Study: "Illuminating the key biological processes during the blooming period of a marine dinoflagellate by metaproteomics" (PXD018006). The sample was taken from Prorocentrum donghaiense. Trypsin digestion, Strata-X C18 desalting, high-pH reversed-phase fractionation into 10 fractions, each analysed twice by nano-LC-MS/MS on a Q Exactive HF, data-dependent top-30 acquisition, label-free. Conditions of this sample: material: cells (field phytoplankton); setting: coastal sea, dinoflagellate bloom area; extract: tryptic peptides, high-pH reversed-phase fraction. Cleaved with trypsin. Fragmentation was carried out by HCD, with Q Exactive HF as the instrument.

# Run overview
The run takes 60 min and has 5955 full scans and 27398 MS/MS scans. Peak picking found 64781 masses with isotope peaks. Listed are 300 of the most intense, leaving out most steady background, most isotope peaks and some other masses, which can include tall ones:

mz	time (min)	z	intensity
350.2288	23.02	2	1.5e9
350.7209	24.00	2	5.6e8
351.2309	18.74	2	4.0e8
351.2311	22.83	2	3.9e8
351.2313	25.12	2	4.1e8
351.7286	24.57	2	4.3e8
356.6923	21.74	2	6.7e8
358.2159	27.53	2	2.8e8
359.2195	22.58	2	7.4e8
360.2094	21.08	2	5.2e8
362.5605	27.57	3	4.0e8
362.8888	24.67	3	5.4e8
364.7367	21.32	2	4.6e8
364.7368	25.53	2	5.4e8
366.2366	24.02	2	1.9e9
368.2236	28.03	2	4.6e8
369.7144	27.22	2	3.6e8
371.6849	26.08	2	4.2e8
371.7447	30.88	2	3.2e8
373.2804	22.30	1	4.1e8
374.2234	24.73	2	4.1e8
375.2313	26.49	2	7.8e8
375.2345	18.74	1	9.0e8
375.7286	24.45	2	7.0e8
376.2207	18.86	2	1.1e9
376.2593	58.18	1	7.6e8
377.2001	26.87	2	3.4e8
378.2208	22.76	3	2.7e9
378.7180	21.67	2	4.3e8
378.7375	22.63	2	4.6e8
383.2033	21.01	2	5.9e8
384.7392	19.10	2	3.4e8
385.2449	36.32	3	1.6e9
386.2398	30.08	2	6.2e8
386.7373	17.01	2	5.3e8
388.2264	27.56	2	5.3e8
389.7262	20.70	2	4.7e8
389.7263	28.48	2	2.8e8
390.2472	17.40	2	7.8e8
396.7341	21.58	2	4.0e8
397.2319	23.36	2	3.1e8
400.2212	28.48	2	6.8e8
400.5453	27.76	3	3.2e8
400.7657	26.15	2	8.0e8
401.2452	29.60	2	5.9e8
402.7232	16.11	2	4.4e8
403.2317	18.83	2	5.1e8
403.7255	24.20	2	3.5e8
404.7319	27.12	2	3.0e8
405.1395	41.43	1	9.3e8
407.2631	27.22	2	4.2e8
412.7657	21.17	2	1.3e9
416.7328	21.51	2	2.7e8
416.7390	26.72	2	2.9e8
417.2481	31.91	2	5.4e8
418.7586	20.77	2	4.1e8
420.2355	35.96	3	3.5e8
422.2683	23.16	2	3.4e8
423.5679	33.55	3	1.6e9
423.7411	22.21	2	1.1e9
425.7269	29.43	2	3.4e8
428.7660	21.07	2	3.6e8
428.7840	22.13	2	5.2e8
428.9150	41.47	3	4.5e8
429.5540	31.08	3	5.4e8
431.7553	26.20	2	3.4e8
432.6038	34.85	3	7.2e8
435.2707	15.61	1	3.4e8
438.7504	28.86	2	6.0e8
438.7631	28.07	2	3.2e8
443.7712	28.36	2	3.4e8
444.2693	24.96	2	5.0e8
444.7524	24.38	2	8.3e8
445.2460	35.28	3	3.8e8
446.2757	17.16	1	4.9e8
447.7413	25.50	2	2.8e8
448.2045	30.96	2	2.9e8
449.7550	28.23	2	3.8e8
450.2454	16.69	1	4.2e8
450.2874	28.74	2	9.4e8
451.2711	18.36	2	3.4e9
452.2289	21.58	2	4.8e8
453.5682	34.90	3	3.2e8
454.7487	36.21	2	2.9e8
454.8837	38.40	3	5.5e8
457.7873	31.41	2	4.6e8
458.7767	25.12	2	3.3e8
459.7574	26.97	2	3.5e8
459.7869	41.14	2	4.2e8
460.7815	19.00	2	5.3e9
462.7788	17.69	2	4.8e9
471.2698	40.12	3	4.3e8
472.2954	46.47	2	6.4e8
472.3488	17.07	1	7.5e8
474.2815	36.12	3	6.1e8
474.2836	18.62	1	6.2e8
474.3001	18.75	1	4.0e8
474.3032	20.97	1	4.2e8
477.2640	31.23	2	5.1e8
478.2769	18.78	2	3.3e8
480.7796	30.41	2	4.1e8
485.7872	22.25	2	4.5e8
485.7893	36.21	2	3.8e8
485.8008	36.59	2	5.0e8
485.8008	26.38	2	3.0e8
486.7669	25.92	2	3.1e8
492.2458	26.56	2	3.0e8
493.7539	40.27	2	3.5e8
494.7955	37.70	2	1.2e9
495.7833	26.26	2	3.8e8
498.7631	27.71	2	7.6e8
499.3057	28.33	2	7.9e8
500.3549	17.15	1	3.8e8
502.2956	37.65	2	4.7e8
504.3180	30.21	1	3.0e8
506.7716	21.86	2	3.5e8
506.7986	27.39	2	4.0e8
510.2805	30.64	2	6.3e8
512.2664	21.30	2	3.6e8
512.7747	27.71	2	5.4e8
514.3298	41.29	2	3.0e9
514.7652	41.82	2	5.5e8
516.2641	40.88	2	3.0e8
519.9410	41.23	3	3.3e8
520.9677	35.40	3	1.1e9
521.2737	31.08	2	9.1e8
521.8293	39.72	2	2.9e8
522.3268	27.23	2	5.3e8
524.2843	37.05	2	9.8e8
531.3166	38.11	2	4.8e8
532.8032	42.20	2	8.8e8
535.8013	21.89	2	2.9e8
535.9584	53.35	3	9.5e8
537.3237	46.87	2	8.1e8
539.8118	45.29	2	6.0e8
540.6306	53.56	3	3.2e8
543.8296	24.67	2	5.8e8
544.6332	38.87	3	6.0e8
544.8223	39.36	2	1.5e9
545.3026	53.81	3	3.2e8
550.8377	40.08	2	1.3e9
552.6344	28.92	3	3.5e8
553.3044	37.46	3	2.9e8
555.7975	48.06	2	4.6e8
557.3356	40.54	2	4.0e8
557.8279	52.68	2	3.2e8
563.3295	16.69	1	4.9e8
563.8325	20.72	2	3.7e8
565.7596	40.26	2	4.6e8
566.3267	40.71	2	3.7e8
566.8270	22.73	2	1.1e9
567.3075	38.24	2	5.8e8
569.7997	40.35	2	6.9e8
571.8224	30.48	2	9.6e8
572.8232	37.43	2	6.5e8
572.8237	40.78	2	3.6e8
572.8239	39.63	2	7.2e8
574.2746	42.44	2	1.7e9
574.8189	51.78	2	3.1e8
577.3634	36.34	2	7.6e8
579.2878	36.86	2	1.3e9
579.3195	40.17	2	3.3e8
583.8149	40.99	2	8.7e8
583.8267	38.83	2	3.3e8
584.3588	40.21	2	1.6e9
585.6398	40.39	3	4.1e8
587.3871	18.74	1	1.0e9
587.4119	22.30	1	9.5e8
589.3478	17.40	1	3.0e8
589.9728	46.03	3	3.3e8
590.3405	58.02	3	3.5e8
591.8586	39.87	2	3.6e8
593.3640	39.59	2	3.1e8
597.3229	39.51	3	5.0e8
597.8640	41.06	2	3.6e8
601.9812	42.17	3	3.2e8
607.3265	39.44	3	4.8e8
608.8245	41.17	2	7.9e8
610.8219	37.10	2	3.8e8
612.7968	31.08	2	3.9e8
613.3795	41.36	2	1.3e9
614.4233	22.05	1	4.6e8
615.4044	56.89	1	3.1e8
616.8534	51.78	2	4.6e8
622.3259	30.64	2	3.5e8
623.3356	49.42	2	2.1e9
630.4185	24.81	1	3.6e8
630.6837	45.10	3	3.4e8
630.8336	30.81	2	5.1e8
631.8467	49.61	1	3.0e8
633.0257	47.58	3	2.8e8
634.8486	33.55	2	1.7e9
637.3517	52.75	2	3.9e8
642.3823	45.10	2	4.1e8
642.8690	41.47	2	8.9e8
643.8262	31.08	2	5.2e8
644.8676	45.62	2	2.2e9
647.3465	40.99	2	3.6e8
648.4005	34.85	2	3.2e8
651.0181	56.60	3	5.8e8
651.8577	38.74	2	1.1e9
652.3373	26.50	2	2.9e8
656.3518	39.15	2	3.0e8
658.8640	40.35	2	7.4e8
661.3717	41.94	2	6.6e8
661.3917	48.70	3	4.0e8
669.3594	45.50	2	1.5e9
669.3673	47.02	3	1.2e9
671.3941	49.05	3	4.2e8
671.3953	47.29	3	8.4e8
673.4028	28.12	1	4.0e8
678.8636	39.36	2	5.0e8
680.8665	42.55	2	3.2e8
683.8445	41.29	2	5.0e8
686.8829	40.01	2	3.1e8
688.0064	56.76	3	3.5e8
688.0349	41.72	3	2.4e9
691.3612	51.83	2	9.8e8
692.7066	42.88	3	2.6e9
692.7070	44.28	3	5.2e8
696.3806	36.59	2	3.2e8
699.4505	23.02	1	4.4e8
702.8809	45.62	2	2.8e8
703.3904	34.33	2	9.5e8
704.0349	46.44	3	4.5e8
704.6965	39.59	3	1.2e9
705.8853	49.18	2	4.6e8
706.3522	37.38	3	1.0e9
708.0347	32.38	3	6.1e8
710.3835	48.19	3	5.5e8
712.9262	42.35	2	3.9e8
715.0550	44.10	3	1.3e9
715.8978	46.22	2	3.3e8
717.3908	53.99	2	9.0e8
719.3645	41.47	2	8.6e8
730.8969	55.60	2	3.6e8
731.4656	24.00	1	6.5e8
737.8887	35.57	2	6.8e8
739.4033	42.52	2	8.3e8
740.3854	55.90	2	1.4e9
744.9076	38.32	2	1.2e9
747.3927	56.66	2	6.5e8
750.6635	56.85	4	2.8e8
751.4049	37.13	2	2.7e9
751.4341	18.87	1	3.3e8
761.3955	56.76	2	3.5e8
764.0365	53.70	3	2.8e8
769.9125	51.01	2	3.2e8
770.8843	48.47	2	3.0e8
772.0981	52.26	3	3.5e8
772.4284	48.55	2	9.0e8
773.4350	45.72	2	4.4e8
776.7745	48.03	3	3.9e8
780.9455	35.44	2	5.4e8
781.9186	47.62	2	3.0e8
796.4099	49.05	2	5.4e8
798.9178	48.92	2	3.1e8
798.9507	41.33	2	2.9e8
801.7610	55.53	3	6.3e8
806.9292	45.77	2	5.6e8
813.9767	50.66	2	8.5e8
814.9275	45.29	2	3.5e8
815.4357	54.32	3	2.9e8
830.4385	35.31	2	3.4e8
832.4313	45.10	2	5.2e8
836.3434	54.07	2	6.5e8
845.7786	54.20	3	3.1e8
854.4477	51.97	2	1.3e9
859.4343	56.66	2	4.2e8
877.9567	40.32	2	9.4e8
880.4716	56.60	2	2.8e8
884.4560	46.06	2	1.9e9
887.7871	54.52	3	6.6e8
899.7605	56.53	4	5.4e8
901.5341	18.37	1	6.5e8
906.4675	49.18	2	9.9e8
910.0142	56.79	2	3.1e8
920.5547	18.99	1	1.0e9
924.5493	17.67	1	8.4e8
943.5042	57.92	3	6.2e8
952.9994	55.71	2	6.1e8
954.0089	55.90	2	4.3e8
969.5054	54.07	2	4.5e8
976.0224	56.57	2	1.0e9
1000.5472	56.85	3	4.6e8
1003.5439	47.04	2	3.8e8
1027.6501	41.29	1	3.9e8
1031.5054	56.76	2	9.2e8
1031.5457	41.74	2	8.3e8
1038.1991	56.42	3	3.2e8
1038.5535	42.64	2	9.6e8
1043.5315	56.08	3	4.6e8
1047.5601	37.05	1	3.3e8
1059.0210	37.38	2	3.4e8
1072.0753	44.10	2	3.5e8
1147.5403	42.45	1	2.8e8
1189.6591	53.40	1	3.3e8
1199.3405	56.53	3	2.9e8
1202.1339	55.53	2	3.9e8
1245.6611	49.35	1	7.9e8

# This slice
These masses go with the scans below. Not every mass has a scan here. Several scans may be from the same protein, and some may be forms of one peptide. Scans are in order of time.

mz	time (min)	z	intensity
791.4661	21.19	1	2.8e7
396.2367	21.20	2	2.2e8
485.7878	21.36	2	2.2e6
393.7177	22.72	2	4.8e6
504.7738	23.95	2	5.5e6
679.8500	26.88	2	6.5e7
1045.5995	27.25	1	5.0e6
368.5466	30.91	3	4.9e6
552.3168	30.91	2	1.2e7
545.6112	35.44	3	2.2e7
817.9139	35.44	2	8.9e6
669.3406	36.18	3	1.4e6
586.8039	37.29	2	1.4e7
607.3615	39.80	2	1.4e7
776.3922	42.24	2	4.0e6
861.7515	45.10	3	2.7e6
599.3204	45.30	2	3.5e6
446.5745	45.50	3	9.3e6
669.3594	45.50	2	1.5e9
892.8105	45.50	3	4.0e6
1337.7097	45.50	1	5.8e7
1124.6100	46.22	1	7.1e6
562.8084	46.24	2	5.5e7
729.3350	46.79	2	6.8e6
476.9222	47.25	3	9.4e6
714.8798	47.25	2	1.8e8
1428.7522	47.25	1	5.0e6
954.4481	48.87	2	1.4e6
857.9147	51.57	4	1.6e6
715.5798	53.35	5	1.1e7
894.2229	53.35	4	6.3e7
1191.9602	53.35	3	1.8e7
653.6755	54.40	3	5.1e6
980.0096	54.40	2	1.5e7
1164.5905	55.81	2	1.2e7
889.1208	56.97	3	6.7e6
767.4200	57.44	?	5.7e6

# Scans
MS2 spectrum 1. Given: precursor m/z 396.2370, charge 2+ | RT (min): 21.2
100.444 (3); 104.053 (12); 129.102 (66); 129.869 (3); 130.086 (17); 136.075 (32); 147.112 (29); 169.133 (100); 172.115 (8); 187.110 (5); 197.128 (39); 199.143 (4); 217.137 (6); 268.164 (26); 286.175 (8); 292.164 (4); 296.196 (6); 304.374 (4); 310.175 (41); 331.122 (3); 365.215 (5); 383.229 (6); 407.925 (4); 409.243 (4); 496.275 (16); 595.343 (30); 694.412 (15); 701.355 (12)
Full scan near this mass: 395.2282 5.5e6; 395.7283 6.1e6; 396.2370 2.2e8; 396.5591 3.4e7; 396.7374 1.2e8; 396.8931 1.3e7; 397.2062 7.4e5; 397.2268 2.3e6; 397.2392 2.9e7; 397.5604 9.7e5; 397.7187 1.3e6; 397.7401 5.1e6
Putative peptide: PVVSVYK 99%
Protein: Large ribosomal subunit protein uL4 C-terminal domain-containing protein (PCOR1329_LOCUS18157, A0ABN9R6W0, Prorocentrum cordatum)
Assigned peaks:
129.102  y1-H2O
130.086  y1-NH3
136.075  Imm-Y
147.112  y1
169.133  a2
197.128  b2
199.143  internal VV
268.164  internal VVS-H2O
286.175  internal VVS
292.164  y2-H2O
296.196  b3
310.175  y2
365.215  b4-H2O
383.229  b4
409.243  y3
496.275  y4
595.343  y5
694.412  y6

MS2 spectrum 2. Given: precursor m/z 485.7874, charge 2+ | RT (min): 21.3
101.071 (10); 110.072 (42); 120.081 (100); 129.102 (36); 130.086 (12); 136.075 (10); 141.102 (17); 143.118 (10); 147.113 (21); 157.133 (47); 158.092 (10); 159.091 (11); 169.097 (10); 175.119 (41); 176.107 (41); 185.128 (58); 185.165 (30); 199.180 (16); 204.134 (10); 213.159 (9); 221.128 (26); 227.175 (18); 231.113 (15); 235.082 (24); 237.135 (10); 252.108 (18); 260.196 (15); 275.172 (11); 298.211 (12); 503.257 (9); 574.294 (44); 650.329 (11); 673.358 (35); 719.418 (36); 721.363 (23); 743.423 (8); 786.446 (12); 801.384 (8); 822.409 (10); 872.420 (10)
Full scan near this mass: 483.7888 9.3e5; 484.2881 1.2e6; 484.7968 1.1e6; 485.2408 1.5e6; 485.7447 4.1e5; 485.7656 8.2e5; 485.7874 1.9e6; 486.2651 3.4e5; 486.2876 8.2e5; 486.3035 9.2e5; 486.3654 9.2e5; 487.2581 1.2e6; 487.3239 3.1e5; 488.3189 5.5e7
Putative peptide: IAIVGANGAGK 99%
Protein: ABC transporter domain-containing protein (PCOR1329_LOCUS79153, A0ABN9XRH1, Prorocentrum cordatum)
Assigned peaks:
129.102  y1-H2O
130.086  y1-NH3
147.113  y1
157.133  a2
185.128  b2
204.134  y2
275.172  y3
298.211  b3
574.294  y7
673.358  y8
786.446  y9

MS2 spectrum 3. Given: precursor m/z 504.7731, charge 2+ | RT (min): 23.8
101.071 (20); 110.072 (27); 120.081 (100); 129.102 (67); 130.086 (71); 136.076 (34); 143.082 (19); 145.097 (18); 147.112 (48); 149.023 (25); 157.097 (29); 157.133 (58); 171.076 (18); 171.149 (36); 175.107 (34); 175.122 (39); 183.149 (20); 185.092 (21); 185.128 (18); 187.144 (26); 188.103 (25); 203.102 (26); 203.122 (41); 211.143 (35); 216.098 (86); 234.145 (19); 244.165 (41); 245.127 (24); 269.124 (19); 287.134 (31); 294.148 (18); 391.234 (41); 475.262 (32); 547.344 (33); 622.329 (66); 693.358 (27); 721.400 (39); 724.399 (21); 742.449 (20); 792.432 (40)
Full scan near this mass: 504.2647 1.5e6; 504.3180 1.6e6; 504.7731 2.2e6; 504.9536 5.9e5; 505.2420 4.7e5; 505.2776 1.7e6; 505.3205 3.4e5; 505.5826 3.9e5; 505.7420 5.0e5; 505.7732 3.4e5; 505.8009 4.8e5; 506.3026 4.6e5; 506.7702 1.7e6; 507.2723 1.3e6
Putative peptide: NTAVFGGVSR at M+1 90%
Protein: RNA helicase (PCOR1329_LOCUS36032, A0ABN9T6G5, Prorocentrum cordatum)
Assigned peaks:
120.081  Imm-F
188.103  a2
216.098  b2
245.127  y2-NH3
269.124  b3-H2O
287.134  b3
475.262  y5
622.329  y6
721.400  y7
792.432  y8

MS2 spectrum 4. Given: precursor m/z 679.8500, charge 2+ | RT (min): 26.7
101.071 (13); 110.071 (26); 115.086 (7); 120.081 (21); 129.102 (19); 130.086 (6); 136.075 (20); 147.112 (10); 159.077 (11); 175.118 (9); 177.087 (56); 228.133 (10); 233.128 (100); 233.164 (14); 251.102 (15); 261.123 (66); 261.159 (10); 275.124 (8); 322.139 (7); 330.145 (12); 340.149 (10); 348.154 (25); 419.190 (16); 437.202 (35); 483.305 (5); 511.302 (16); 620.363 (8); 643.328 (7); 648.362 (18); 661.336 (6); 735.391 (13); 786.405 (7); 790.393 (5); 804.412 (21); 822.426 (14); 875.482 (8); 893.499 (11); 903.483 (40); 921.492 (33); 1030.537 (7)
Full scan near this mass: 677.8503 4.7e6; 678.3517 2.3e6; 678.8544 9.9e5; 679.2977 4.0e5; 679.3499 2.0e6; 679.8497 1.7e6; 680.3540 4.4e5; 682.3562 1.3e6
Putative peptide: IFLHHSSVPYSA at M+1 99%
Protein: Phosphoribosyl-AMP cyclohydrolase (PCOR1329_LOCUS21886, A0ABN9RNZ8, Prorocentrum cordatum)
Assigned peaks:
110.071  Imm-H
120.081  Imm-F
136.075  Imm-Y
159.077  y2-H2O
177.087  y2
233.128  internal PY-CO
233.164  a2
251.102  internal YS
261.123  internal PY
261.159  b2
275.124  internal HH
322.139  y3-H2O
330.145  internal PYS-H2O
340.149  y3
348.154  internal PYS
419.190  y4-H2O
437.202  y4
483.305  a4
511.302  b4
620.363  a5
648.362  b5
735.391  b6
804.412  b7-H2O
822.426  b7
893.499  a8
903.483  b8-H2O
921.492  b8

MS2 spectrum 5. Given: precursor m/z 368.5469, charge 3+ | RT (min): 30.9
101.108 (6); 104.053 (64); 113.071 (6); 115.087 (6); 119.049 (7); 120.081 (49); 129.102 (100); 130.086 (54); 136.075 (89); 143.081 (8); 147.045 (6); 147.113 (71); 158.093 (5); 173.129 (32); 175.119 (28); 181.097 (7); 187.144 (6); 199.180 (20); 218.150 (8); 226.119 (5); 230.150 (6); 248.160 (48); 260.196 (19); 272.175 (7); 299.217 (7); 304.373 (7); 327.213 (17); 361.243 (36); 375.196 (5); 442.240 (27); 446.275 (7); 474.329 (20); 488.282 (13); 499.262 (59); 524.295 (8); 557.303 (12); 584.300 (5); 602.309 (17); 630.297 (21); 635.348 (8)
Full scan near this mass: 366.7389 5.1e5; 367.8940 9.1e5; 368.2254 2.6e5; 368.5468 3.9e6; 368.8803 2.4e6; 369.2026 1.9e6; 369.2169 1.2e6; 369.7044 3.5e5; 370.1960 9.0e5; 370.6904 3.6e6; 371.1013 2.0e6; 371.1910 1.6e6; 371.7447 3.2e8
Putative peptide: RGIDGMLLTK 98%
Protein: SRP54-type proteins GTP-binding domain-containing protein (PCOR1329_LOCUS34473, A0ABN9T1A4, Prorocentrum cordatum)
Assigned peaks:
101.108  Imm-K
104.053  Imm-M
129.102  y1-H2O
130.086  y1-NH3
147.113  y1
230.150  y2-H2O
248.160  y2
299.217  a3
327.213  b3
361.243  y3
442.240  b4
474.329  y4
499.262  b5
602.309  a6
630.297  b6

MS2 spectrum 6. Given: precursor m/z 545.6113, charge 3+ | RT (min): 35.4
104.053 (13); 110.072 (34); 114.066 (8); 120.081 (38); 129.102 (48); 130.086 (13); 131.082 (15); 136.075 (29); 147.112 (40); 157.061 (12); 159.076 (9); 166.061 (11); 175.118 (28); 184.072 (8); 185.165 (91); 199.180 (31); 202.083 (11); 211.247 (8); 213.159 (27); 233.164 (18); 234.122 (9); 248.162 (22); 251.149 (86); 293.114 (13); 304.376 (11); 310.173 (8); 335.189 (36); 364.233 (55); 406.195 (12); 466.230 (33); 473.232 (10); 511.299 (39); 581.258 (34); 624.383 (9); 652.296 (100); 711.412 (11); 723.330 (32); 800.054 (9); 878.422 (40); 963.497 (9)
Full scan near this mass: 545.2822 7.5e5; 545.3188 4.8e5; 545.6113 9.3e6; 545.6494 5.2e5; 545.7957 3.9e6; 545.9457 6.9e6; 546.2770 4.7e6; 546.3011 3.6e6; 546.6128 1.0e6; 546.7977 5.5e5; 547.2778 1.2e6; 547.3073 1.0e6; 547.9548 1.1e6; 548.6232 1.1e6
Putative peptide: LHLFISNSAADMSTK 99%
Protein: EF-hand domain-containing protein (PCOR1329_LOCUS70108, A0ABN9WS72, Prorocentrum cordatum)
Assigned peaks:
104.053  Imm-M
110.072  Imm-H
120.081  Imm-F
129.102  y1-H2O
130.086  y1-NH3
131.082  internal SA-CO
147.112  y1
159.076  internal SA
184.072  internal SN-H2O
202.083  internal SN
248.162  y2
251.149  b2
335.189  y3
364.233  b3
466.230  y4
511.299  b4
581.258  y5
624.383  b5
652.296  y6
711.412  b6
723.330  y7

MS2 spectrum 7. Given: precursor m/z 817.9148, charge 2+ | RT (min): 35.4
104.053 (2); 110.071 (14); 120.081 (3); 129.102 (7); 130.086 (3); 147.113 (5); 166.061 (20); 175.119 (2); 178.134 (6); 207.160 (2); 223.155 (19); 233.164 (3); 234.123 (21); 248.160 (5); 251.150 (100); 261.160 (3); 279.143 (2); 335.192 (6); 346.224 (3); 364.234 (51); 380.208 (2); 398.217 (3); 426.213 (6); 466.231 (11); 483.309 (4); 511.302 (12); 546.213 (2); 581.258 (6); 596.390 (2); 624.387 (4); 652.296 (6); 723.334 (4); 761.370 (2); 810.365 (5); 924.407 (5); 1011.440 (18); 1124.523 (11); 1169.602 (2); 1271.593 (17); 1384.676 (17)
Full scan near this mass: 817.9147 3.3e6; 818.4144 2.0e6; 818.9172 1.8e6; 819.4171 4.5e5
Same neutral mass as scan 6, in a different charge state and at about the same time. The peaks in common include that scan's b5, y1, y2, y3, y4, y5, y6 and y7.
Putative peptide: LHLFISNSAADMSTK 99%
Protein: EF-hand domain-containing protein (PCOR1329_LOCUS70108, A0ABN9WS72, Prorocentrum cordatum)
Assigned peaks:
104.053  Imm-M
110.071  Imm-H
120.081  Imm-F
129.102  y1-H2O
130.086  y1-NH3
147.113  y1
223.155  a2
233.164  internal LF-CO
248.160  y2
251.150  b2
261.160  internal LF
335.192  y3
346.224  b3-H2O
364.234  b3
398.217  internal HLF
466.231  y4
483.309  a4
511.302  b4
581.258  y5
596.390  a5
624.387  b5
652.296  y6
723.334  y7
761.370  y14²⁺
810.365  y8
924.407  y9
1011.440  y10
1124.523  y11
1169.602  b11
1271.593  y12
1384.676  y13

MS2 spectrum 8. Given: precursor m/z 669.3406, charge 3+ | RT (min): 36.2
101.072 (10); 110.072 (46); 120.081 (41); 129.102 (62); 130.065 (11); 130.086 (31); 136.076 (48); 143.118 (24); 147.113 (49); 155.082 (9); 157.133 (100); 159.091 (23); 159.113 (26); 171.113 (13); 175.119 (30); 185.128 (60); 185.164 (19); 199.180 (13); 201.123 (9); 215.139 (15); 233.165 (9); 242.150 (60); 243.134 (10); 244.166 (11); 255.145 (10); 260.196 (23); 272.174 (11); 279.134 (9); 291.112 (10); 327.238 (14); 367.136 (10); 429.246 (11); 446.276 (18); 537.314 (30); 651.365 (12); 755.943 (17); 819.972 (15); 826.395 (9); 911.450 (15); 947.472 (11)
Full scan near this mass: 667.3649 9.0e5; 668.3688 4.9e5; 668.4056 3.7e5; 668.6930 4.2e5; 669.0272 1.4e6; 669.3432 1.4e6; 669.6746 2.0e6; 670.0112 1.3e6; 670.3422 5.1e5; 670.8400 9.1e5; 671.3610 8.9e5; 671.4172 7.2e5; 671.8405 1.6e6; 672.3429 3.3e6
Putative peptide: LAGLYDTDRGPHTYWLK 90%
Protein: Uncharacterized protein (PCOR1329_LOCUS2118, A0ABN9PF84, Prorocentrum cordatum)
Assigned peaks:
110.072  Imm-H
129.102  y1-H2O
130.086  y1-NH3
136.076  Imm-Y
143.118  internal GL-CO
147.113  y1
155.082  internal GP
157.133  a2
159.091  Imm-W
171.113  internal GL
185.128  b2
242.150  b3
260.196  y2
429.246  y3-NH3
446.276  y3
826.395  y13²⁺
911.450  y15²⁺

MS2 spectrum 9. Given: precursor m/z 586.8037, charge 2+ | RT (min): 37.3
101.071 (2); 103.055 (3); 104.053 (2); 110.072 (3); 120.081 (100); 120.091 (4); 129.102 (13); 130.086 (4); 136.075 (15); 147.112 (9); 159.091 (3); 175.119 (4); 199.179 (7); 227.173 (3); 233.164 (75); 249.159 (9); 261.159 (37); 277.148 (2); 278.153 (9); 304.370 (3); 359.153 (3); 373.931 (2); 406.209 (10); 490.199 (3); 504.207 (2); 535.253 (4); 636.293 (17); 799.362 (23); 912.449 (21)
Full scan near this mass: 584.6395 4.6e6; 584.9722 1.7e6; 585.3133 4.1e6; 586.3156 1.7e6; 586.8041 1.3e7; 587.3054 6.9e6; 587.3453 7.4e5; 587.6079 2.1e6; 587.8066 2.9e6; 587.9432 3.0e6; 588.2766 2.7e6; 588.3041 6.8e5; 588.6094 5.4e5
Putative peptide: FLIYTEGAMK 99%
Protein: a variant or close relative of Large ribosomal subunit protein uL4 C-terminal domain-containing protein (PCOR1329_LOCUS18157, A0ABN9R6W0, Prorocentrum cordatum)
Assigned peaks:
104.053  Imm-M
120.081  Imm-F
129.102  y1-H2O
130.086  y1-NH3
136.075  Imm-Y
147.112  y1
199.179  internal LI-CO
227.173  internal LI
233.164  a2
261.159  b2
278.153  y2
359.153  internal TEGA
406.209  y4
535.253  y5
799.362  y7
912.449  y8

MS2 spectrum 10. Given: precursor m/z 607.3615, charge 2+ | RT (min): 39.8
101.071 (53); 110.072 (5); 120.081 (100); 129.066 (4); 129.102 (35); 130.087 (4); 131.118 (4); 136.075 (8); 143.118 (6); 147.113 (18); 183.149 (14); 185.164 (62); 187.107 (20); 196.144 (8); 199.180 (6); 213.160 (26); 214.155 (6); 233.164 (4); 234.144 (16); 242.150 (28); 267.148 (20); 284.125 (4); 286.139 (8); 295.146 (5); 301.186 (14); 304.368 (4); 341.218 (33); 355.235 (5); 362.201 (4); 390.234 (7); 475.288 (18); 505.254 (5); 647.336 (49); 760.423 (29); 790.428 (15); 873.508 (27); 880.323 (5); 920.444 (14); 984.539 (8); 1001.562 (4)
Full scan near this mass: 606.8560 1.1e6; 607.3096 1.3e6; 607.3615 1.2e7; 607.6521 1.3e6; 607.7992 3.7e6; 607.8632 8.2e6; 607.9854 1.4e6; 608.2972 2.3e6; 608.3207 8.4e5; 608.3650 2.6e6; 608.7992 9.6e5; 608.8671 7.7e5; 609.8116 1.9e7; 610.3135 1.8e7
Putative peptide: VLQLIGDLQSK 99%
Protein: Uncharacterized protein (PCOR1329_LOCUS45726, A0ABN9U6Z3, Prorocentrum cordatum)
Assigned peaks:
101.071  Imm-Q
129.102  y1-H2O
130.087  y1-NH3
147.113  y1
185.164  a2
213.160  b2
214.155  internal LQ-CO
234.144  y2
242.150  internal LQ
286.139  internal IGD
341.218  b3
355.235  internal LQL
362.201  y3
475.288  y4
647.336  y6
760.423  y7
873.508  y8
984.539  y9-NH3
1001.562  y9

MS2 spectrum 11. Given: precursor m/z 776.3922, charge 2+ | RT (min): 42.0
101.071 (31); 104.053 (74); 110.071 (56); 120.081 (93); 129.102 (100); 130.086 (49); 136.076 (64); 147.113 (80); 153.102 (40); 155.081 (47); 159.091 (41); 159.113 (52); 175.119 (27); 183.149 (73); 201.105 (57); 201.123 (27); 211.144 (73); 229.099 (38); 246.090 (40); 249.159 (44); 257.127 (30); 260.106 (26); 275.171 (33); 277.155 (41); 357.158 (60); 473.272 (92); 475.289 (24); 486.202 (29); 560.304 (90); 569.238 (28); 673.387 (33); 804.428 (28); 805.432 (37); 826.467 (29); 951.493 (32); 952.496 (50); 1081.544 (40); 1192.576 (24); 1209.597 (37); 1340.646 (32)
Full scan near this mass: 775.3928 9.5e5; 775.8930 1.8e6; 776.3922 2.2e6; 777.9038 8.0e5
Putative peptide: LPMQEFM(+15.99)IAPTGAK at M+2 40%; LPMQEFMIAP(+15.99)TGAK at M+2 40%; LPMQ(+0.98)EFM(+15.99)IAPTGAK at M+1 5%
Protein: phosphopyruvate hydratase (PCOR1329_LOCUS51639, A0ABN9UTW9, Prorocentrum cordatum)
Assigned peaks under the best match:
101.071  Imm-Q
104.053  Imm-M
120.081  Imm-F
129.102  y1-H2O
130.086  y1-NH3
147.113  y1
183.149  a2
201.123  y2-NH3
211.144  b2
275.171  y3
357.158  internal PMQ
473.272  y5
486.202  internal PMQE
804.428  y8
805.432  y8 13C
951.493  y9
952.496  y9 13C

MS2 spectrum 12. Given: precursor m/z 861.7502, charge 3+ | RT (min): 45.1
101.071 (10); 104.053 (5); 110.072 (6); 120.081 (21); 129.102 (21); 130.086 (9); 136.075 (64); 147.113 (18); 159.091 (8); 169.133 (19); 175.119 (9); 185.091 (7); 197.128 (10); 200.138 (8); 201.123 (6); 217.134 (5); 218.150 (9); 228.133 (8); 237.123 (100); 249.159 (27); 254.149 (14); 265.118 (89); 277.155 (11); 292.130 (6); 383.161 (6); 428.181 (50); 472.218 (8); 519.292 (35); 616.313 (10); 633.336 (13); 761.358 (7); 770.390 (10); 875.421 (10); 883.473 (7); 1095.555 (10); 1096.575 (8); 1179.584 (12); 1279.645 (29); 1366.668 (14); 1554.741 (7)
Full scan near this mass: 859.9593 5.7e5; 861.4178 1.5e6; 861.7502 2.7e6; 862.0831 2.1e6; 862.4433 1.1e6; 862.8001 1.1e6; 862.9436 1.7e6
Putative peptide: TYYIFGSPVGMSPSPDIHNPGFAK at M+1 99%
Protein: phosphopyruvate hydratase (PCOR1329_LOCUS51639, A0ABN9UTW9, Prorocentrum cordatum)
Assigned peaks:
104.053  Imm-M
110.072  Imm-H
120.081  Imm-F
129.102  y1-H2O
130.086  y1-NH3
136.075  Imm-Y
147.113  y1
169.133  internal PV-CO
185.091  internal SP
197.128  internal PV
200.138  y2-H2O
201.123  y2-NH3
218.150  y2
237.123  a2
249.159  internal YI-CO
254.149  internal PVG
265.118  b2
277.155  internal YI
292.130  internal FGS
428.181  b3
519.292  y5
616.313  y6-NH3
633.336  y6
770.390  y7
883.473  y8
1095.555  y10
1279.645  y12
1366.668  y13
1554.741  y15

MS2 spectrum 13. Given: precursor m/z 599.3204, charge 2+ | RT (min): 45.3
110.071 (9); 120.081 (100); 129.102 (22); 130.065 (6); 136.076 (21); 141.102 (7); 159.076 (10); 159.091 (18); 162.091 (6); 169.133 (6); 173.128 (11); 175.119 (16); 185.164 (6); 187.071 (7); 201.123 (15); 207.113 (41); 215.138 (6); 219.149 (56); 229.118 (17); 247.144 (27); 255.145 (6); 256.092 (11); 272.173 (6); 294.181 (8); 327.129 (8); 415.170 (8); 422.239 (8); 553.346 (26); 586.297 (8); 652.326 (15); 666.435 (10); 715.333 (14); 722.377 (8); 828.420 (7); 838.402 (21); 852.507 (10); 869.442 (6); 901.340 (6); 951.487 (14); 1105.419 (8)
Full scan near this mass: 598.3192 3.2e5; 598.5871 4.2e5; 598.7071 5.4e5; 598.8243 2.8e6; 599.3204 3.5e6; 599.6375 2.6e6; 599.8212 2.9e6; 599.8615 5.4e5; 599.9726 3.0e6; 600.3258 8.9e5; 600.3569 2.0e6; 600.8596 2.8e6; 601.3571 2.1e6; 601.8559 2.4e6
Putative peptide: FVIWTEGAFK 99%
Protein: Large ribosomal subunit protein uL4 C-terminal domain-containing protein (PCOR1329_LOCUS18157, A0ABN9R6W0, Prorocentrum cordatum)
Assigned peaks:
120.081  Imm-F
129.102  y1-H2O
159.076  internal EG-CO
159.091  Imm-W
187.071  internal EG
219.149  a2
247.144  b2
294.181  y2
422.239  y4
652.326  y6
838.402  y7
951.487  y8

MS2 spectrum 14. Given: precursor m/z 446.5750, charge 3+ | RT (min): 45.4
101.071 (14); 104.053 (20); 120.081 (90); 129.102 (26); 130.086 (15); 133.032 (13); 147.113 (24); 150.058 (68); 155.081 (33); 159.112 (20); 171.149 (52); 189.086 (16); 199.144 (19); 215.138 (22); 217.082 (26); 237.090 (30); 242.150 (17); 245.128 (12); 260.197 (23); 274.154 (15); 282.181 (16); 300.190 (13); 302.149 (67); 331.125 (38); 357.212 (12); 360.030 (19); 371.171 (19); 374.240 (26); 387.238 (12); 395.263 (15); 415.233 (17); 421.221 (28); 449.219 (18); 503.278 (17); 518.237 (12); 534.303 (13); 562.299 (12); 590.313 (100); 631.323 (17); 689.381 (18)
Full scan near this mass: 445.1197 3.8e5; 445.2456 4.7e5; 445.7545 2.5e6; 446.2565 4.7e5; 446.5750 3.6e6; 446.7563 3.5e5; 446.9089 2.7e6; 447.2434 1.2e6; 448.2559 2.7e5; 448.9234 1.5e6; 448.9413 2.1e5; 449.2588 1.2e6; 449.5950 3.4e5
Putative peptide: FPGFLSVSENLK 99%
Protein: Uncharacterized protein (PCOR1329_LOCUS30845, A0ABN9SMG1, Prorocentrum cordatum)
Assigned peaks:
120.081  Imm-F
129.102  y1-H2O
130.086  y1-NH3
147.113  y1
155.081  internal PG
189.086  internal SE-CO
217.082  internal SE
245.128  b2
260.197  y2
274.154  a3
282.181  internal LSV-H2O
300.190  internal LSV
302.149  b3
331.125  internal SEN
357.212  y3-NH3
374.240  y3
415.233  internal PGFL
421.221  a4
449.219  b4
503.278  y4
534.303  a5
562.299  b5
590.313  y5
631.323  b6-H2O
689.381  y6

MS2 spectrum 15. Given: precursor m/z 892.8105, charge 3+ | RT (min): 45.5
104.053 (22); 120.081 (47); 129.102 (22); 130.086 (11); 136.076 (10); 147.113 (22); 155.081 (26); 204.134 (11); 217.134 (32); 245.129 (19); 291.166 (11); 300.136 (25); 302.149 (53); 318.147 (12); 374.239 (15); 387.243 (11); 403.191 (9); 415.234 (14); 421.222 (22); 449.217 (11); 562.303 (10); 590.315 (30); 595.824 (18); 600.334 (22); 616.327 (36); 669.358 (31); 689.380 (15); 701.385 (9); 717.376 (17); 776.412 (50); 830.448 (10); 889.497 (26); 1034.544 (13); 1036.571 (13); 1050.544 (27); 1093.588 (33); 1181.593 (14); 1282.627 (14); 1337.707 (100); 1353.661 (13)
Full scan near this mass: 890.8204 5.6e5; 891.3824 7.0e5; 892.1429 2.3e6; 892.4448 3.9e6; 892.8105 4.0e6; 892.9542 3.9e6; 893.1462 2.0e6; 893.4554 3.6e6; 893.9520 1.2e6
Compared with scan 14, this peptide measures about 1338.71 Da heavier. Shared peaks include scan 14's y1, y3, y5 and y6.
Putative peptide: TLGYIVPEYFRFPGFLSVSENLK 90%
Protein: Uncharacterized protein (PCOR1329_LOCUS30845, A0ABN9SMG1, Prorocentrum cordatum)
Assigned peaks:
120.081  Imm-F
129.102  y1-H2O
130.086  y1-NH3
136.076  Imm-Y
147.113  y1
155.081  internal PG
217.134  internal FP-CO
245.129  internal FP
302.149  internal FPG
374.239  y3
415.234  internal PGFL
449.217  internal FPGF
590.315  y5
595.824  y11²⁺
669.358  y12²⁺
689.380  y6
776.412  y7
889.497  y8
1036.571  y9
1093.588  y10
1337.707  y12

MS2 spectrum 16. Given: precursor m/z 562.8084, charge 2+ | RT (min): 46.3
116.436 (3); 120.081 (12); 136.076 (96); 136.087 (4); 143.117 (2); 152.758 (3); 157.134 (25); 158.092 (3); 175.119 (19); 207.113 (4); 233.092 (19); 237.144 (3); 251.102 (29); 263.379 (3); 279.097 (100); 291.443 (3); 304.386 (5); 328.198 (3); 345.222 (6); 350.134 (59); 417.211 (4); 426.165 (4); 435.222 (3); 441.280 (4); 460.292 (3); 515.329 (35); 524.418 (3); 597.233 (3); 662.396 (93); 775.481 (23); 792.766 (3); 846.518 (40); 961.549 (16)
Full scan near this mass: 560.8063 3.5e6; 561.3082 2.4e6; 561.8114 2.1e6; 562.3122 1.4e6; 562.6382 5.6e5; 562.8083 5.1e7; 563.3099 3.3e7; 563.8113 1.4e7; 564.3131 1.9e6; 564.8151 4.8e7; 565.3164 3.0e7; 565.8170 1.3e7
Putative peptide: YDAIFGLGLR 99%
Protein: Uncharacterized protein (PCOR1329_LOCUS31940, A0ABN9SRE8, Prorocentrum cordatum)
Assigned peaks:
120.081  Imm-F
136.076  Imm-Y
158.092  y1-NH3
175.119  y1
251.102  a2
279.097  b2
328.198  y3-NH3
345.222  y3
350.134  b3
441.280  y4-NH3
515.329  y5
662.396  y6
775.481  y7
846.518  y8
961.549  y9

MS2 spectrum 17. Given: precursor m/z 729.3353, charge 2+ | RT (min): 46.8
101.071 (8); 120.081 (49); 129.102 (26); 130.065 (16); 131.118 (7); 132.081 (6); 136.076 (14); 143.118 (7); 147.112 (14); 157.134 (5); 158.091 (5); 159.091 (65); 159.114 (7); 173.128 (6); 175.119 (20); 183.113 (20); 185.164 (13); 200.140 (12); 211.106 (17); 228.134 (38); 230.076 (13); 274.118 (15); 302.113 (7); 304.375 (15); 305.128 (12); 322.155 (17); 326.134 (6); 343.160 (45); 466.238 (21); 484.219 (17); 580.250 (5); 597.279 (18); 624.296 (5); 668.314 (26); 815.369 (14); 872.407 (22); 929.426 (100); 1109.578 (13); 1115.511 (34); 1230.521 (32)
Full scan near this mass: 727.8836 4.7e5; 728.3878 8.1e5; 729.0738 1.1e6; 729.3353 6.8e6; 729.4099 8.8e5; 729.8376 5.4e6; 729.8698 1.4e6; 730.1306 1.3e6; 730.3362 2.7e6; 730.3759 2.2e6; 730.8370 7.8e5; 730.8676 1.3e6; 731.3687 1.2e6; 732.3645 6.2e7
Putative peptide: LNDWGGFAMGSFR 99%
Protein: Aminomethyltransferase (PCOR1329_LOCUS84297, A0ABN9YBC8, Prorocentrum cordatum)
Assigned peaks:
120.081  Imm-F
158.091  y1-NH3
159.091  Imm-W
175.119  y1
200.140  a2
211.106  b2-NH3
228.134  b2
230.076  internal ND
274.118  internal DW-CO
302.113  internal DW
326.134  b3-NH3
343.160  b3
466.238  y4
580.250  y5-NH3
597.279  y5
668.314  y6
872.407  y8
929.426  y9
1115.511  y10
1230.521  y11

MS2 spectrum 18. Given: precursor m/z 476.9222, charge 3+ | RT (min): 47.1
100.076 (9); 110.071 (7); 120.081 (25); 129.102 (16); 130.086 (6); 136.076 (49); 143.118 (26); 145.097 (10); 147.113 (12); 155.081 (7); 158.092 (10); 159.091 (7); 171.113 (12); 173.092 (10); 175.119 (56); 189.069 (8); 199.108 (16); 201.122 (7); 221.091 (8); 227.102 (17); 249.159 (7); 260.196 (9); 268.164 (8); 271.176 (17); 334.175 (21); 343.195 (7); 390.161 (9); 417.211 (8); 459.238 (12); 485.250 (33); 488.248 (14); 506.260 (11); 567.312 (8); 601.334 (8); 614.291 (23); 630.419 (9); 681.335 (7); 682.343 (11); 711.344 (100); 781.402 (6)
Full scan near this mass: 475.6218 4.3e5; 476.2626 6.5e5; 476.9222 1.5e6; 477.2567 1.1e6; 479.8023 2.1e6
Putative peptide: ATLGYIVPEYFR 99%
Protein: Uncharacterized protein (PCOR1329_LOCUS30845, A0ABN9SMG1, Prorocentrum cordatum)
Assigned peaks:
120.081  Imm-F
136.076  Imm-Y
143.118  internal LG-CO
145.097  a2
155.081  b2-H2O
158.092  y1-NH3
171.113  internal LG
173.092  b2
175.119  y1
199.108  internal PE-CO
221.091  internal GY
227.102  internal PE
268.164  b3-H2O
334.175  internal LGY
343.195  b4
485.250  y3
488.248  b5-H2O
506.260  b5
601.334  b6-H2O
614.291  y4
711.344  y5

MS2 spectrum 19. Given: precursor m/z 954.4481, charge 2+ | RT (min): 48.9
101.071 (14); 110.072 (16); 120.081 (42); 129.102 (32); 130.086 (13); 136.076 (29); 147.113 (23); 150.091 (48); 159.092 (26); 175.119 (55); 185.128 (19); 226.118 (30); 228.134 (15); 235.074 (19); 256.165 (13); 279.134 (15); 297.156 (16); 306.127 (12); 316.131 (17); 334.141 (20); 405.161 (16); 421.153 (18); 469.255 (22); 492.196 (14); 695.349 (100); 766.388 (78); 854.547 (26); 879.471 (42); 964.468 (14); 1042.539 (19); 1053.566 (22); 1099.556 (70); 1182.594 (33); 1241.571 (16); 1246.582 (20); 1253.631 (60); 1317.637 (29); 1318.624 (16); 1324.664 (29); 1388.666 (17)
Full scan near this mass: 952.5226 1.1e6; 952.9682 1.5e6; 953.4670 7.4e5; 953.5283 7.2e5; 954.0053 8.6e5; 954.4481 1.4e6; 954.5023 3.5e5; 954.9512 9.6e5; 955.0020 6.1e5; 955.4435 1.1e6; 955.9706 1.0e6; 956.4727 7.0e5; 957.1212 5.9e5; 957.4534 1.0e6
Putative peptide: VAM(+31.99)WAAM(+15.99)GYIAPEFFR 85%
Protein: Uncharacterized protein (PCOR1329_LOCUS44804, A0ABN9U406, Prorocentrum cordatum)
Assigned peaks:
120.081  Imm-F
136.076  Imm-Y
159.092  Imm-W
175.119  y1
185.128  internal IA
235.074  internal AM(+31.99)
316.131  b3-H2O
334.141  b3
421.153  internal AM(+31.99)W
469.255  y3
695.349  y5
766.388  y6
879.471  y7
1042.539  y8
1099.556  y9
1182.594  y10-CH4SO
1246.582  y10
1253.631  y11-CH4SO
1317.637  y11
1324.664  y12-CH4SO
1388.666  y12

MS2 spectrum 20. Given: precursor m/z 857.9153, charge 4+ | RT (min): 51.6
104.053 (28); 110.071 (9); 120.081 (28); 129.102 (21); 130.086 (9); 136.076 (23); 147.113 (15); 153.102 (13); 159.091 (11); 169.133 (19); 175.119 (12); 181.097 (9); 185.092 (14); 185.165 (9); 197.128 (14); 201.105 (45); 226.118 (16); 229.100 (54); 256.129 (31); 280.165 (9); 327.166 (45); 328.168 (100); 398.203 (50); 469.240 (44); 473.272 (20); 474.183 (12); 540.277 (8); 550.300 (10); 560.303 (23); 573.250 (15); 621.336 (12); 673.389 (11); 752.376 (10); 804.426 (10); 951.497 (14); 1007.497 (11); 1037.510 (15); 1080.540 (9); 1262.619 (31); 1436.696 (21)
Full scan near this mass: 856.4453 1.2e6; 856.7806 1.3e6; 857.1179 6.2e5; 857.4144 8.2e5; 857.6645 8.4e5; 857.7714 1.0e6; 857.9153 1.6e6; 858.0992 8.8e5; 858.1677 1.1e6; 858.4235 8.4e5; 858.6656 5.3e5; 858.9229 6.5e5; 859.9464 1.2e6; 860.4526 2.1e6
Putative peptide: MPVPMMNVIN(+0.98)GGEHAGNKLPMQEFM(+15.99)IAPTGAK at M+1 60%; MPVPMMN(+0.98)VINGGEHAGNKLPMQEFM(+15.99)IAPTGAK at M+1 15%; MPVPMMNVINGGEHAGN(+0.98)KLPMQEFM(+15.99)IAPTGAK at M+1 10%
Protein: phosphopyruvate hydratase (PCOR1329_LOCUS51639, A0ABN9UTW9, Prorocentrum cordatum), if the peptide is right
Assigned peaks under the best match:
104.053  Imm-M
110.071  Imm-H
120.081  Imm-F
129.102  y1-H2O
130.086  y1-NH3
147.113  y1
169.133  internal PV-CO
197.128  internal PV
201.105  a2
229.100  b2
256.129  internal PTG
327.166  internal APTG
328.168  b3
473.272  y5
474.183  internal PMMN
573.250  internal PMMNV
804.426  y8
951.497  y9
1080.540  y10
1436.696  y13

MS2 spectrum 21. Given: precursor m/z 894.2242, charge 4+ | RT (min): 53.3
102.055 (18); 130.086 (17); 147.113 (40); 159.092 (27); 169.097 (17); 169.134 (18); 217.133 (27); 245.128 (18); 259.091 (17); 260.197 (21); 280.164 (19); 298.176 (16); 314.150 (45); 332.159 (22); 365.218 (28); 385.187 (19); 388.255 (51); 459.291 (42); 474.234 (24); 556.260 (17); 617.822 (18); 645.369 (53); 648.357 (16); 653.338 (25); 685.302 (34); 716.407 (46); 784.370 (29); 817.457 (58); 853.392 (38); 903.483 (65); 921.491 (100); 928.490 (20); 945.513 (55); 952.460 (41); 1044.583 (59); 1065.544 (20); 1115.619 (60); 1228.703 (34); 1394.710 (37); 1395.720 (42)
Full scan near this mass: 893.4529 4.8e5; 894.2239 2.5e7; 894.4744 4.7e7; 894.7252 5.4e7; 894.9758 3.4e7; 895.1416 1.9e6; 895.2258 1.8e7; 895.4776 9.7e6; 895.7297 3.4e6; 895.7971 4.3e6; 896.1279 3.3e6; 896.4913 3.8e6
Putative peptide: IFLHHSSVPFSAAPAPVTEEEVIAVQTAWAGAIK 90%
Protein: Phosphoribosyl-AMP cyclohydrolase (PCOR1329_LOCUS21886, A0ABN9RNZ8, Prorocentrum cordatum)
Assigned peaks:
102.055  Imm-E
130.086  y1-NH3
147.113  y1
159.092  Imm-W
169.097  internal AP
217.133  internal PF-CO
245.128  internal PF
259.091  internal EE
260.197  y2
280.164  internal PVT-H2O
298.176  internal PVT
314.150  internal PFS-H2O
332.159  internal PFS
365.218  internal PAPV
388.255  y4
459.291  y5
474.234  internal PFSAA
556.260  internal PVTEE
617.822  b11-H2O²⁺
645.369  y6
648.357  b5
653.338  b12-H2O²⁺
685.302  internal PVTEEE
716.407  y7
817.457  y8
903.483  b8-H2O
921.491  b8
928.490  y9-NH3
945.513  y9
1044.583  y10
1115.619  y11
1228.703  y12
1394.710  b13
1395.720  b13 13C

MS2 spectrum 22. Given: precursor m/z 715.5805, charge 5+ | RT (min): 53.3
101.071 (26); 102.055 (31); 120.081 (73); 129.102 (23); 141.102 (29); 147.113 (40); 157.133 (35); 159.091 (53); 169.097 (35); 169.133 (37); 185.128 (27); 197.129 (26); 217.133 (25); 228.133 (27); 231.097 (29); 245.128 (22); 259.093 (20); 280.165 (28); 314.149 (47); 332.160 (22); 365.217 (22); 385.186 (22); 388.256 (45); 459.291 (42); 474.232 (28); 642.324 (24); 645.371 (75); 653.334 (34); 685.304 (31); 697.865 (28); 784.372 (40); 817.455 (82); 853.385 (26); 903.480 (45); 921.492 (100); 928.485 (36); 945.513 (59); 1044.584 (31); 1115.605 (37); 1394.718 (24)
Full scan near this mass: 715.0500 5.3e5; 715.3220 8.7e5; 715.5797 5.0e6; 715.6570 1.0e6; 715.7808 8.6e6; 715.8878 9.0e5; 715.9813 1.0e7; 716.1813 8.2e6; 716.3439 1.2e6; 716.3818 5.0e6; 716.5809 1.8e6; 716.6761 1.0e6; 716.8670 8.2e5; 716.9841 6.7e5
Same neutral mass as scan 21, in a different charge state and at about the same time. Shared peaks include that scan's b13, y1, y4, y5, y6, y8, y9 and y10.
Putative peptide: IFLHHSSVPFSAAPAPVTEEEVIAVQTAWAGAIK 90%
Protein: Phosphoribosyl-AMP cyclohydrolase (PCOR1329_LOCUS21886, A0ABN9RNZ8, Prorocentrum cordatum)
Assigned peaks:
101.071  Imm-Q
102.055  Imm-E
120.081  Imm-F
129.102  y1-H2O
141.102  internal AP-CO
147.113  y1
157.133  internal IA-CO
159.091  Imm-W
169.097  internal AP
169.133  internal VP-CO
185.128  internal IA
197.129  internal VP
217.133  internal PF-CO
228.133  internal VQ
231.097  internal TE
245.128  internal PF
259.093  internal EE
314.149  internal PFS-H2O
332.160  internal PFS
365.217  internal PAPV
388.256  y4
459.291  y5
474.232  internal PFSAA
645.371  y6
653.334  b12-H2O²⁺
685.304  internal PVTEEE
697.865  b13²⁺
817.455  y8
903.480  b8-H2O
921.492  b8
928.485  y9-NH3
945.513  y9
1044.584  y10
1394.718  b13

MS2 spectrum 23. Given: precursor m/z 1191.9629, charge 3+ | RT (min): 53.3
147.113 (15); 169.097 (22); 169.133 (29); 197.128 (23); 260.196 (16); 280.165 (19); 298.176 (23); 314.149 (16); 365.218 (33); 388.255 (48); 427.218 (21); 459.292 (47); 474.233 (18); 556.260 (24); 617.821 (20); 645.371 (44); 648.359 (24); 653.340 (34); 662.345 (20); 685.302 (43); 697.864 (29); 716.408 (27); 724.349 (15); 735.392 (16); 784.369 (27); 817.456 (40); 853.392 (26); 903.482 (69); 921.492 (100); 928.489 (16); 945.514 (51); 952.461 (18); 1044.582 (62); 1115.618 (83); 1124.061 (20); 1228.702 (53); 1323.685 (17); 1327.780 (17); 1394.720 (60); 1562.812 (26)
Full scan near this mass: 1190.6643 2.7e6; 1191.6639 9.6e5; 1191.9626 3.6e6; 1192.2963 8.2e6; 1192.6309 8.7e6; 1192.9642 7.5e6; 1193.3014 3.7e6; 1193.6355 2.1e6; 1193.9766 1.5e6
The same neutral mass as scan 22, at another charge and at about the same time. The peaks in common include that scan's b13²⁺, y1, y4, y5, y6, y8, y9 and y10.
Putative peptide: IFLHHSSVPFSAAPAPVTEEEVIAVQTAWAGAIK 99%
Protein: Phosphoribosyl-AMP cyclohydrolase (PCOR1329_LOCUS21886, A0ABN9RNZ8, Prorocentrum cordatum)
Assigned peaks:
147.113  y1
169.097  internal AP
169.133  internal VP-CO
197.128  internal VP
260.196  y2
280.165  internal PVT-H2O
298.176  internal PVT
365.218  internal PAPV
388.255  y4
427.218  internal PVTE
459.292  y5
474.233  internal PFSAA
556.260  internal PVTEE
617.821  b11-H2O²⁺
645.371  y6
648.359  b5
653.340  b12-H2O²⁺
662.345  b12²⁺
685.302  internal PVTEEE
697.864  b13²⁺
716.408  y7
735.392  b6
817.456  y8
903.482  b8-H2O
921.492  b8
928.489  y9-NH3
945.514  y9
1044.582  y10
1115.618  y11
1124.061  b21²⁺
1228.702  y12
1323.685  b12
1327.780  y13
1394.720  b13
1562.812  b15

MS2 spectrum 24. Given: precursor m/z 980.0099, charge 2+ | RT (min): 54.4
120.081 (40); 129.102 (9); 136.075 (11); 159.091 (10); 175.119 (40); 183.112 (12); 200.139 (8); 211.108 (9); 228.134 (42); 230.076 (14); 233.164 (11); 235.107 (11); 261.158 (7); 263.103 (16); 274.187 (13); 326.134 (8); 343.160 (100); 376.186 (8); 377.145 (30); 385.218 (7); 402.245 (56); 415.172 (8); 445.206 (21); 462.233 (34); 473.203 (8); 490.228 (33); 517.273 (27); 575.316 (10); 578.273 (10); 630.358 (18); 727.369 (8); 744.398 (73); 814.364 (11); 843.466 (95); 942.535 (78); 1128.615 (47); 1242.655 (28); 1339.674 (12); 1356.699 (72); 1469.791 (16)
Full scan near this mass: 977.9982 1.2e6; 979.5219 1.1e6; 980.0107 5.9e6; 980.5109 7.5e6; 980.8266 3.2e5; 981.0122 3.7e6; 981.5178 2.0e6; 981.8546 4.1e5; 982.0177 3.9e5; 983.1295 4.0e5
Putative peptide: LNDFINNWVVNLDQVR 99%
Protein: RNA helicase (PCOR1329_LOCUS57167, A0ABN9VEP4, Prorocentrum cordatum)
Assigned peaks:
120.081  Imm-F
159.091  Imm-W
175.119  y1
200.139  a2
211.108  b2-NH3
228.134  b2
230.076  internal ND
233.164  internal FI-CO
235.107  internal DF-CO
261.158  internal FI
263.103  internal DF
274.187  y2
326.134  b3-NH3
343.160  b3
376.186  internal DFI
377.145  internal NDF
385.218  y3-NH3
402.245  y3
415.172  internal NNW
462.233  a4
473.203  b4-NH3
490.228  b4
517.273  y4
630.358  y5
727.369  y6-NH3
744.398  y6
814.364  b7-NH3
843.466  y7
942.535  y8
1128.615  y9
1242.655  y10
1339.674  y11-NH3
1356.699  y11
1469.791  y12

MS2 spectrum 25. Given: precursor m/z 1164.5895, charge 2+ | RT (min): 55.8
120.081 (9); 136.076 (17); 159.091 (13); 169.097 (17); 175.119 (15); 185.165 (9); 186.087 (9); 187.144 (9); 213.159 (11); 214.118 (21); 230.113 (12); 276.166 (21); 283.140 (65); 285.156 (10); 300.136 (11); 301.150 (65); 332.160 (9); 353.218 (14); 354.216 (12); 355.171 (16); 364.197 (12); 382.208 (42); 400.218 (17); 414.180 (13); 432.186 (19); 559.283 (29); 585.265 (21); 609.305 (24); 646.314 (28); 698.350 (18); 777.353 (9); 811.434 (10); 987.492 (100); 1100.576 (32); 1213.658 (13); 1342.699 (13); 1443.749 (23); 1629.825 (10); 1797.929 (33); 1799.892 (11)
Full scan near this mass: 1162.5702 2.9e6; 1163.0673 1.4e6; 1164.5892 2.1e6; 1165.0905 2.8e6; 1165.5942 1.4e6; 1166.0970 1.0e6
Putative peptide: VNSVMPAWTE(+14.02)VLPLMSPGE(+14.02)SR 70%; VNSVMPAWTE(+14.02)VLPLMSPGESR(+14.02) 5%
Protein: peptidylprolyl isomerase (PCOR1329_LOCUS25669, A0ABN9S1G8, Prorocentrum cordatum), if the peptide is right
Assigned peaks under the best match:
159.091  Imm-W
169.097  internal PA
175.119  y1
185.165  internal VL-CO
213.159  internal VL
214.118  b2
283.140  b3-H2O
300.136  internal MPA
301.150  b3
382.208  b4-H2O
400.218  b4
559.283  y5
646.314  y6
698.350  internal PAWTE(+14.02)V
777.353  y7
987.492  y9
1100.576  y10
1342.699  y12
1443.749  y13
1629.825  y14
1797.929  y16

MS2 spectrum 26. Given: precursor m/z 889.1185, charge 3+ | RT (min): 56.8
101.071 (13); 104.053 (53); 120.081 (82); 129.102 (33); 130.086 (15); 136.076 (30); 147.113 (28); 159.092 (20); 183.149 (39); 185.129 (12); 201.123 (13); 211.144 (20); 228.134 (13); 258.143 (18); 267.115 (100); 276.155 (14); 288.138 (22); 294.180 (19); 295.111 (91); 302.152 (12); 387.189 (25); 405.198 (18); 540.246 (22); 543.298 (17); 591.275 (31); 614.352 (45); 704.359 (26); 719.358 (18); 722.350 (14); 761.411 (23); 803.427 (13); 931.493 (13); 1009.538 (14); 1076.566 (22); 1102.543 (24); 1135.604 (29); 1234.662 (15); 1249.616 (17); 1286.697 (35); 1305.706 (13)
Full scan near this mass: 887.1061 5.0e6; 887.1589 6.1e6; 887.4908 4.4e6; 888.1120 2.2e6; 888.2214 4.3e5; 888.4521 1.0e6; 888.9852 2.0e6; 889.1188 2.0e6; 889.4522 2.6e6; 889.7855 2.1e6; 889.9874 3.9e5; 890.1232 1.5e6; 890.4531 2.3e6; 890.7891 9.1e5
Putative peptide: MYIPPVMDLSLGVFGNQVLWEEK 90%
Protein: a variant or close relative of Methyltransferase type 11 domain-containing protein (PCOR1329_LOCUS27449, A0ABN9SA85, Prorocentrum cordatum)
Assigned peaks:
101.071  Imm-Q
104.053  Imm-M
120.081  Imm-F
129.102  y1-H2O
130.086  y1-NH3
136.076  Imm-Y
147.113  y1
159.092  Imm-W
183.149  internal IP-CO
201.123  internal LS
211.144  internal IP
228.134  internal QV
258.143  y2-H2O
267.115  a2
276.155  y2
294.180  internal PPV
295.111  b2
387.189  y3-H2O
405.198  y3
540.246  internal PPVMD
591.275  y4
704.359  y5
803.427  y6
931.493  y7
1102.543  y9
1249.616  y10

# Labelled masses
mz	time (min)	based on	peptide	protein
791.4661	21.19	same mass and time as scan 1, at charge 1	PVVSVYK	Large ribosomal subunit protein uL4 C-terminal domain-containing protein (A0ABN9R6W0)
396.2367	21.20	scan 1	PVVSVYK	Large ribosomal subunit protein uL4 C-terminal domain-containing protein (A0ABN9R6W0)
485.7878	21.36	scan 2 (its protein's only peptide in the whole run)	IAIVGANGAGK	ABC transporter domain-containing protein (A0ABN9XRH1) (rests on one peptide)
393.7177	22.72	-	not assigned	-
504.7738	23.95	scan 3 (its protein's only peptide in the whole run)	NTAVFGGVSR at M+1	RNA helicase (A0ABN9T6G5) (rests on one peptide)
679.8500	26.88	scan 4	IFLHHSSVPYSA at M+1	Phosphoribosyl-AMP cyclohydrolase (A0ABN9RNZ8)
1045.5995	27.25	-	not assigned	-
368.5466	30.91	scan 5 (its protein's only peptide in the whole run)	RGIDGMLLTK	SRP54-type proteins GTP-binding domain-containing protein (A0ABN9T1A4) (rests on one peptide)
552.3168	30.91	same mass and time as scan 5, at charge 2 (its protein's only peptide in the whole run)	RGIDGMLLTK	SRP54-type proteins GTP-binding domain-containing protein (A0ABN9T1A4) (rests on one peptide)
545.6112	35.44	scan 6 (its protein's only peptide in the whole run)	LHLFISNSAADMSTK	EF-hand domain-containing protein (A0ABN9WS72) (rests on one peptide)
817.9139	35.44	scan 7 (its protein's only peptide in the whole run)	LHLFISNSAADMSTK	EF-hand domain-containing protein (A0ABN9WS72) (rests on one peptide)
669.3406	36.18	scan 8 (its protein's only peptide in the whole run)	LAGLYDTDRGPHTYWLK	Uncharacterized protein (A0ABN9PF84) (rests on one peptide)
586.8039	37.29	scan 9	FLIYTEGAMK	a variant or close relative of Large ribosomal subunit protein uL4 C-terminal domain-containing protein (A0ABN9R6W0)
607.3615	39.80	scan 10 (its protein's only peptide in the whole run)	VLQLIGDLQSK	Uncharacterized protein (A0ABN9U6Z3) (rests on one peptide)
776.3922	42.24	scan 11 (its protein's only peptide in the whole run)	LPMQEFM(+15.99)IAPTGAK at M+2 (modification uncertain)	phosphopyruvate hydratase (A0ABN9UTW9) (rests on one peptide)
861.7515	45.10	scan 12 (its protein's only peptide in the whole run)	TYYIFGSPVGMSPSPDIHNPGFAK at M+1	phosphopyruvate hydratase (A0ABN9UTW9) (rests on one peptide)
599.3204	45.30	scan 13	FVIWTEGAFK	Large ribosomal subunit protein uL4 C-terminal domain-containing protein (A0ABN9R6W0)
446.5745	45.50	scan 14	FPGFLSVSENLK	Uncharacterized protein (A0ABN9SMG1)
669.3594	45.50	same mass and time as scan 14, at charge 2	FPGFLSVSENLK	Uncharacterized protein (A0ABN9SMG1)
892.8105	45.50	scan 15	TLGYIVPEYFRFPGFLSVSENLK	Uncharacterized protein (A0ABN9SMG1)
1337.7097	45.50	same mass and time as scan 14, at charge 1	FPGFLSVSENLK	Uncharacterized protein (A0ABN9SMG1)
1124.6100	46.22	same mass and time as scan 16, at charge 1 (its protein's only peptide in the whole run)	YDAIFGLGLR	Uncharacterized protein (A0ABN9SRE8) (rests on one peptide)
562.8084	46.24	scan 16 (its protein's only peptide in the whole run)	YDAIFGLGLR	Uncharacterized protein (A0ABN9SRE8) (rests on one peptide)
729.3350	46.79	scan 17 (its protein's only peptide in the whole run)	LNDWGGFAMGSFR	Aminomethyltransferase (A0ABN9YBC8) (rests on one peptide)
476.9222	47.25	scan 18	ATLGYIVPEYFR	Uncharacterized protein (A0ABN9SMG1)
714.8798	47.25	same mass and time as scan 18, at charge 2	ATLGYIVPEYFR	Uncharacterized protein (A0ABN9SMG1)
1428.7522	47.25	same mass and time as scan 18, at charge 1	ATLGYIVPEYFR	Uncharacterized protein (A0ABN9SMG1)
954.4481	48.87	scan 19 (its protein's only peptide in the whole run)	VAM(+31.99)WAAM(+15.99)GYIAPEFFR	Uncharacterized protein (A0ABN9U406) (rests on one peptide)
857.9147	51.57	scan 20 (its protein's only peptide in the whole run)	MPVPMMNVIN(+0.98)GGEHAGNKLPMQEFM(+15.99)IAPTGAK at M+1 (uncertain)	phosphopyruvate hydratase (A0ABN9UTW9), if the peptide is right (rests on one peptide)
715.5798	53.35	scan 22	IFLHHSSVPFSAAPAPVTEEEVIAVQTAWAGAIK	Phosphoribosyl-AMP cyclohydrolase (A0ABN9RNZ8)
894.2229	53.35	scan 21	IFLHHSSVPFSAAPAPVTEEEVIAVQTAWAGAIK	Phosphoribosyl-AMP cyclohydrolase (A0ABN9RNZ8)
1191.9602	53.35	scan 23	IFLHHSSVPFSAAPAPVTEEEVIAVQTAWAGAIK	Phosphoribosyl-AMP cyclohydrolase (A0ABN9RNZ8)
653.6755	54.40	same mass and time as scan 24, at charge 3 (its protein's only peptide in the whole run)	LNDFINNWVVNLDQVR	RNA helicase (A0ABN9VEP4) (rests on one peptide)
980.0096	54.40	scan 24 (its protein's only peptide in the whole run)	LNDFINNWVVNLDQVR	RNA helicase (A0ABN9VEP4) (rests on one peptide)
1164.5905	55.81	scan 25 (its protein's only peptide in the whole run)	VNSVMPAWTE(+14.02)VLPLMSPGE(+14.02)SR (uncertain)	peptidylprolyl isomerase (A0ABN9S1G8), if the peptide is right (rests on one peptide)
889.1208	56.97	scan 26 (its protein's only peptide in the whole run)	MYIPPVMDLSLGVFGNQVLWEEK	a variant or close relative of Methyltransferase type 11 domain-containing protein (A0ABN9SA85) (rests on one peptide)
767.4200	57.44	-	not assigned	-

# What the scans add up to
- Scans 1, 9 and 13: 3 peptides of Large ribosomal subunit protein uL4 C-terminal domain-containing protein (PCOR1329_LOCUS18157, A0ABN9R6W0, Prorocentrum cordatum) or of its close relatives.
- Scans 4, 21, 22 and 23: 2 peptides of Phosphoribosyl-AMP cyclohydrolase (PCOR1329_LOCUS21886, A0ABN9RNZ8, Prorocentrum cordatum). These scans cover residues 423-456 and 586-597 of its 597 residues.
- Scans 11 and 12: 2 peptides of phosphopyruvate hydratase (PCOR1329_LOCUS51639, A0ABN9UTW9, Prorocentrum cordatum). These scans cover residues 110-133 and 735-748 of its 1898 residues. Scan 20 may belong here too.
- Scans 14, 15 and 18: 3 peptides of Uncharacterized protein (PCOR1329_LOCUS30845, A0ABN9SMG1, Prorocentrum cordatum). These scans cover residues 121-144 of its 432 residues.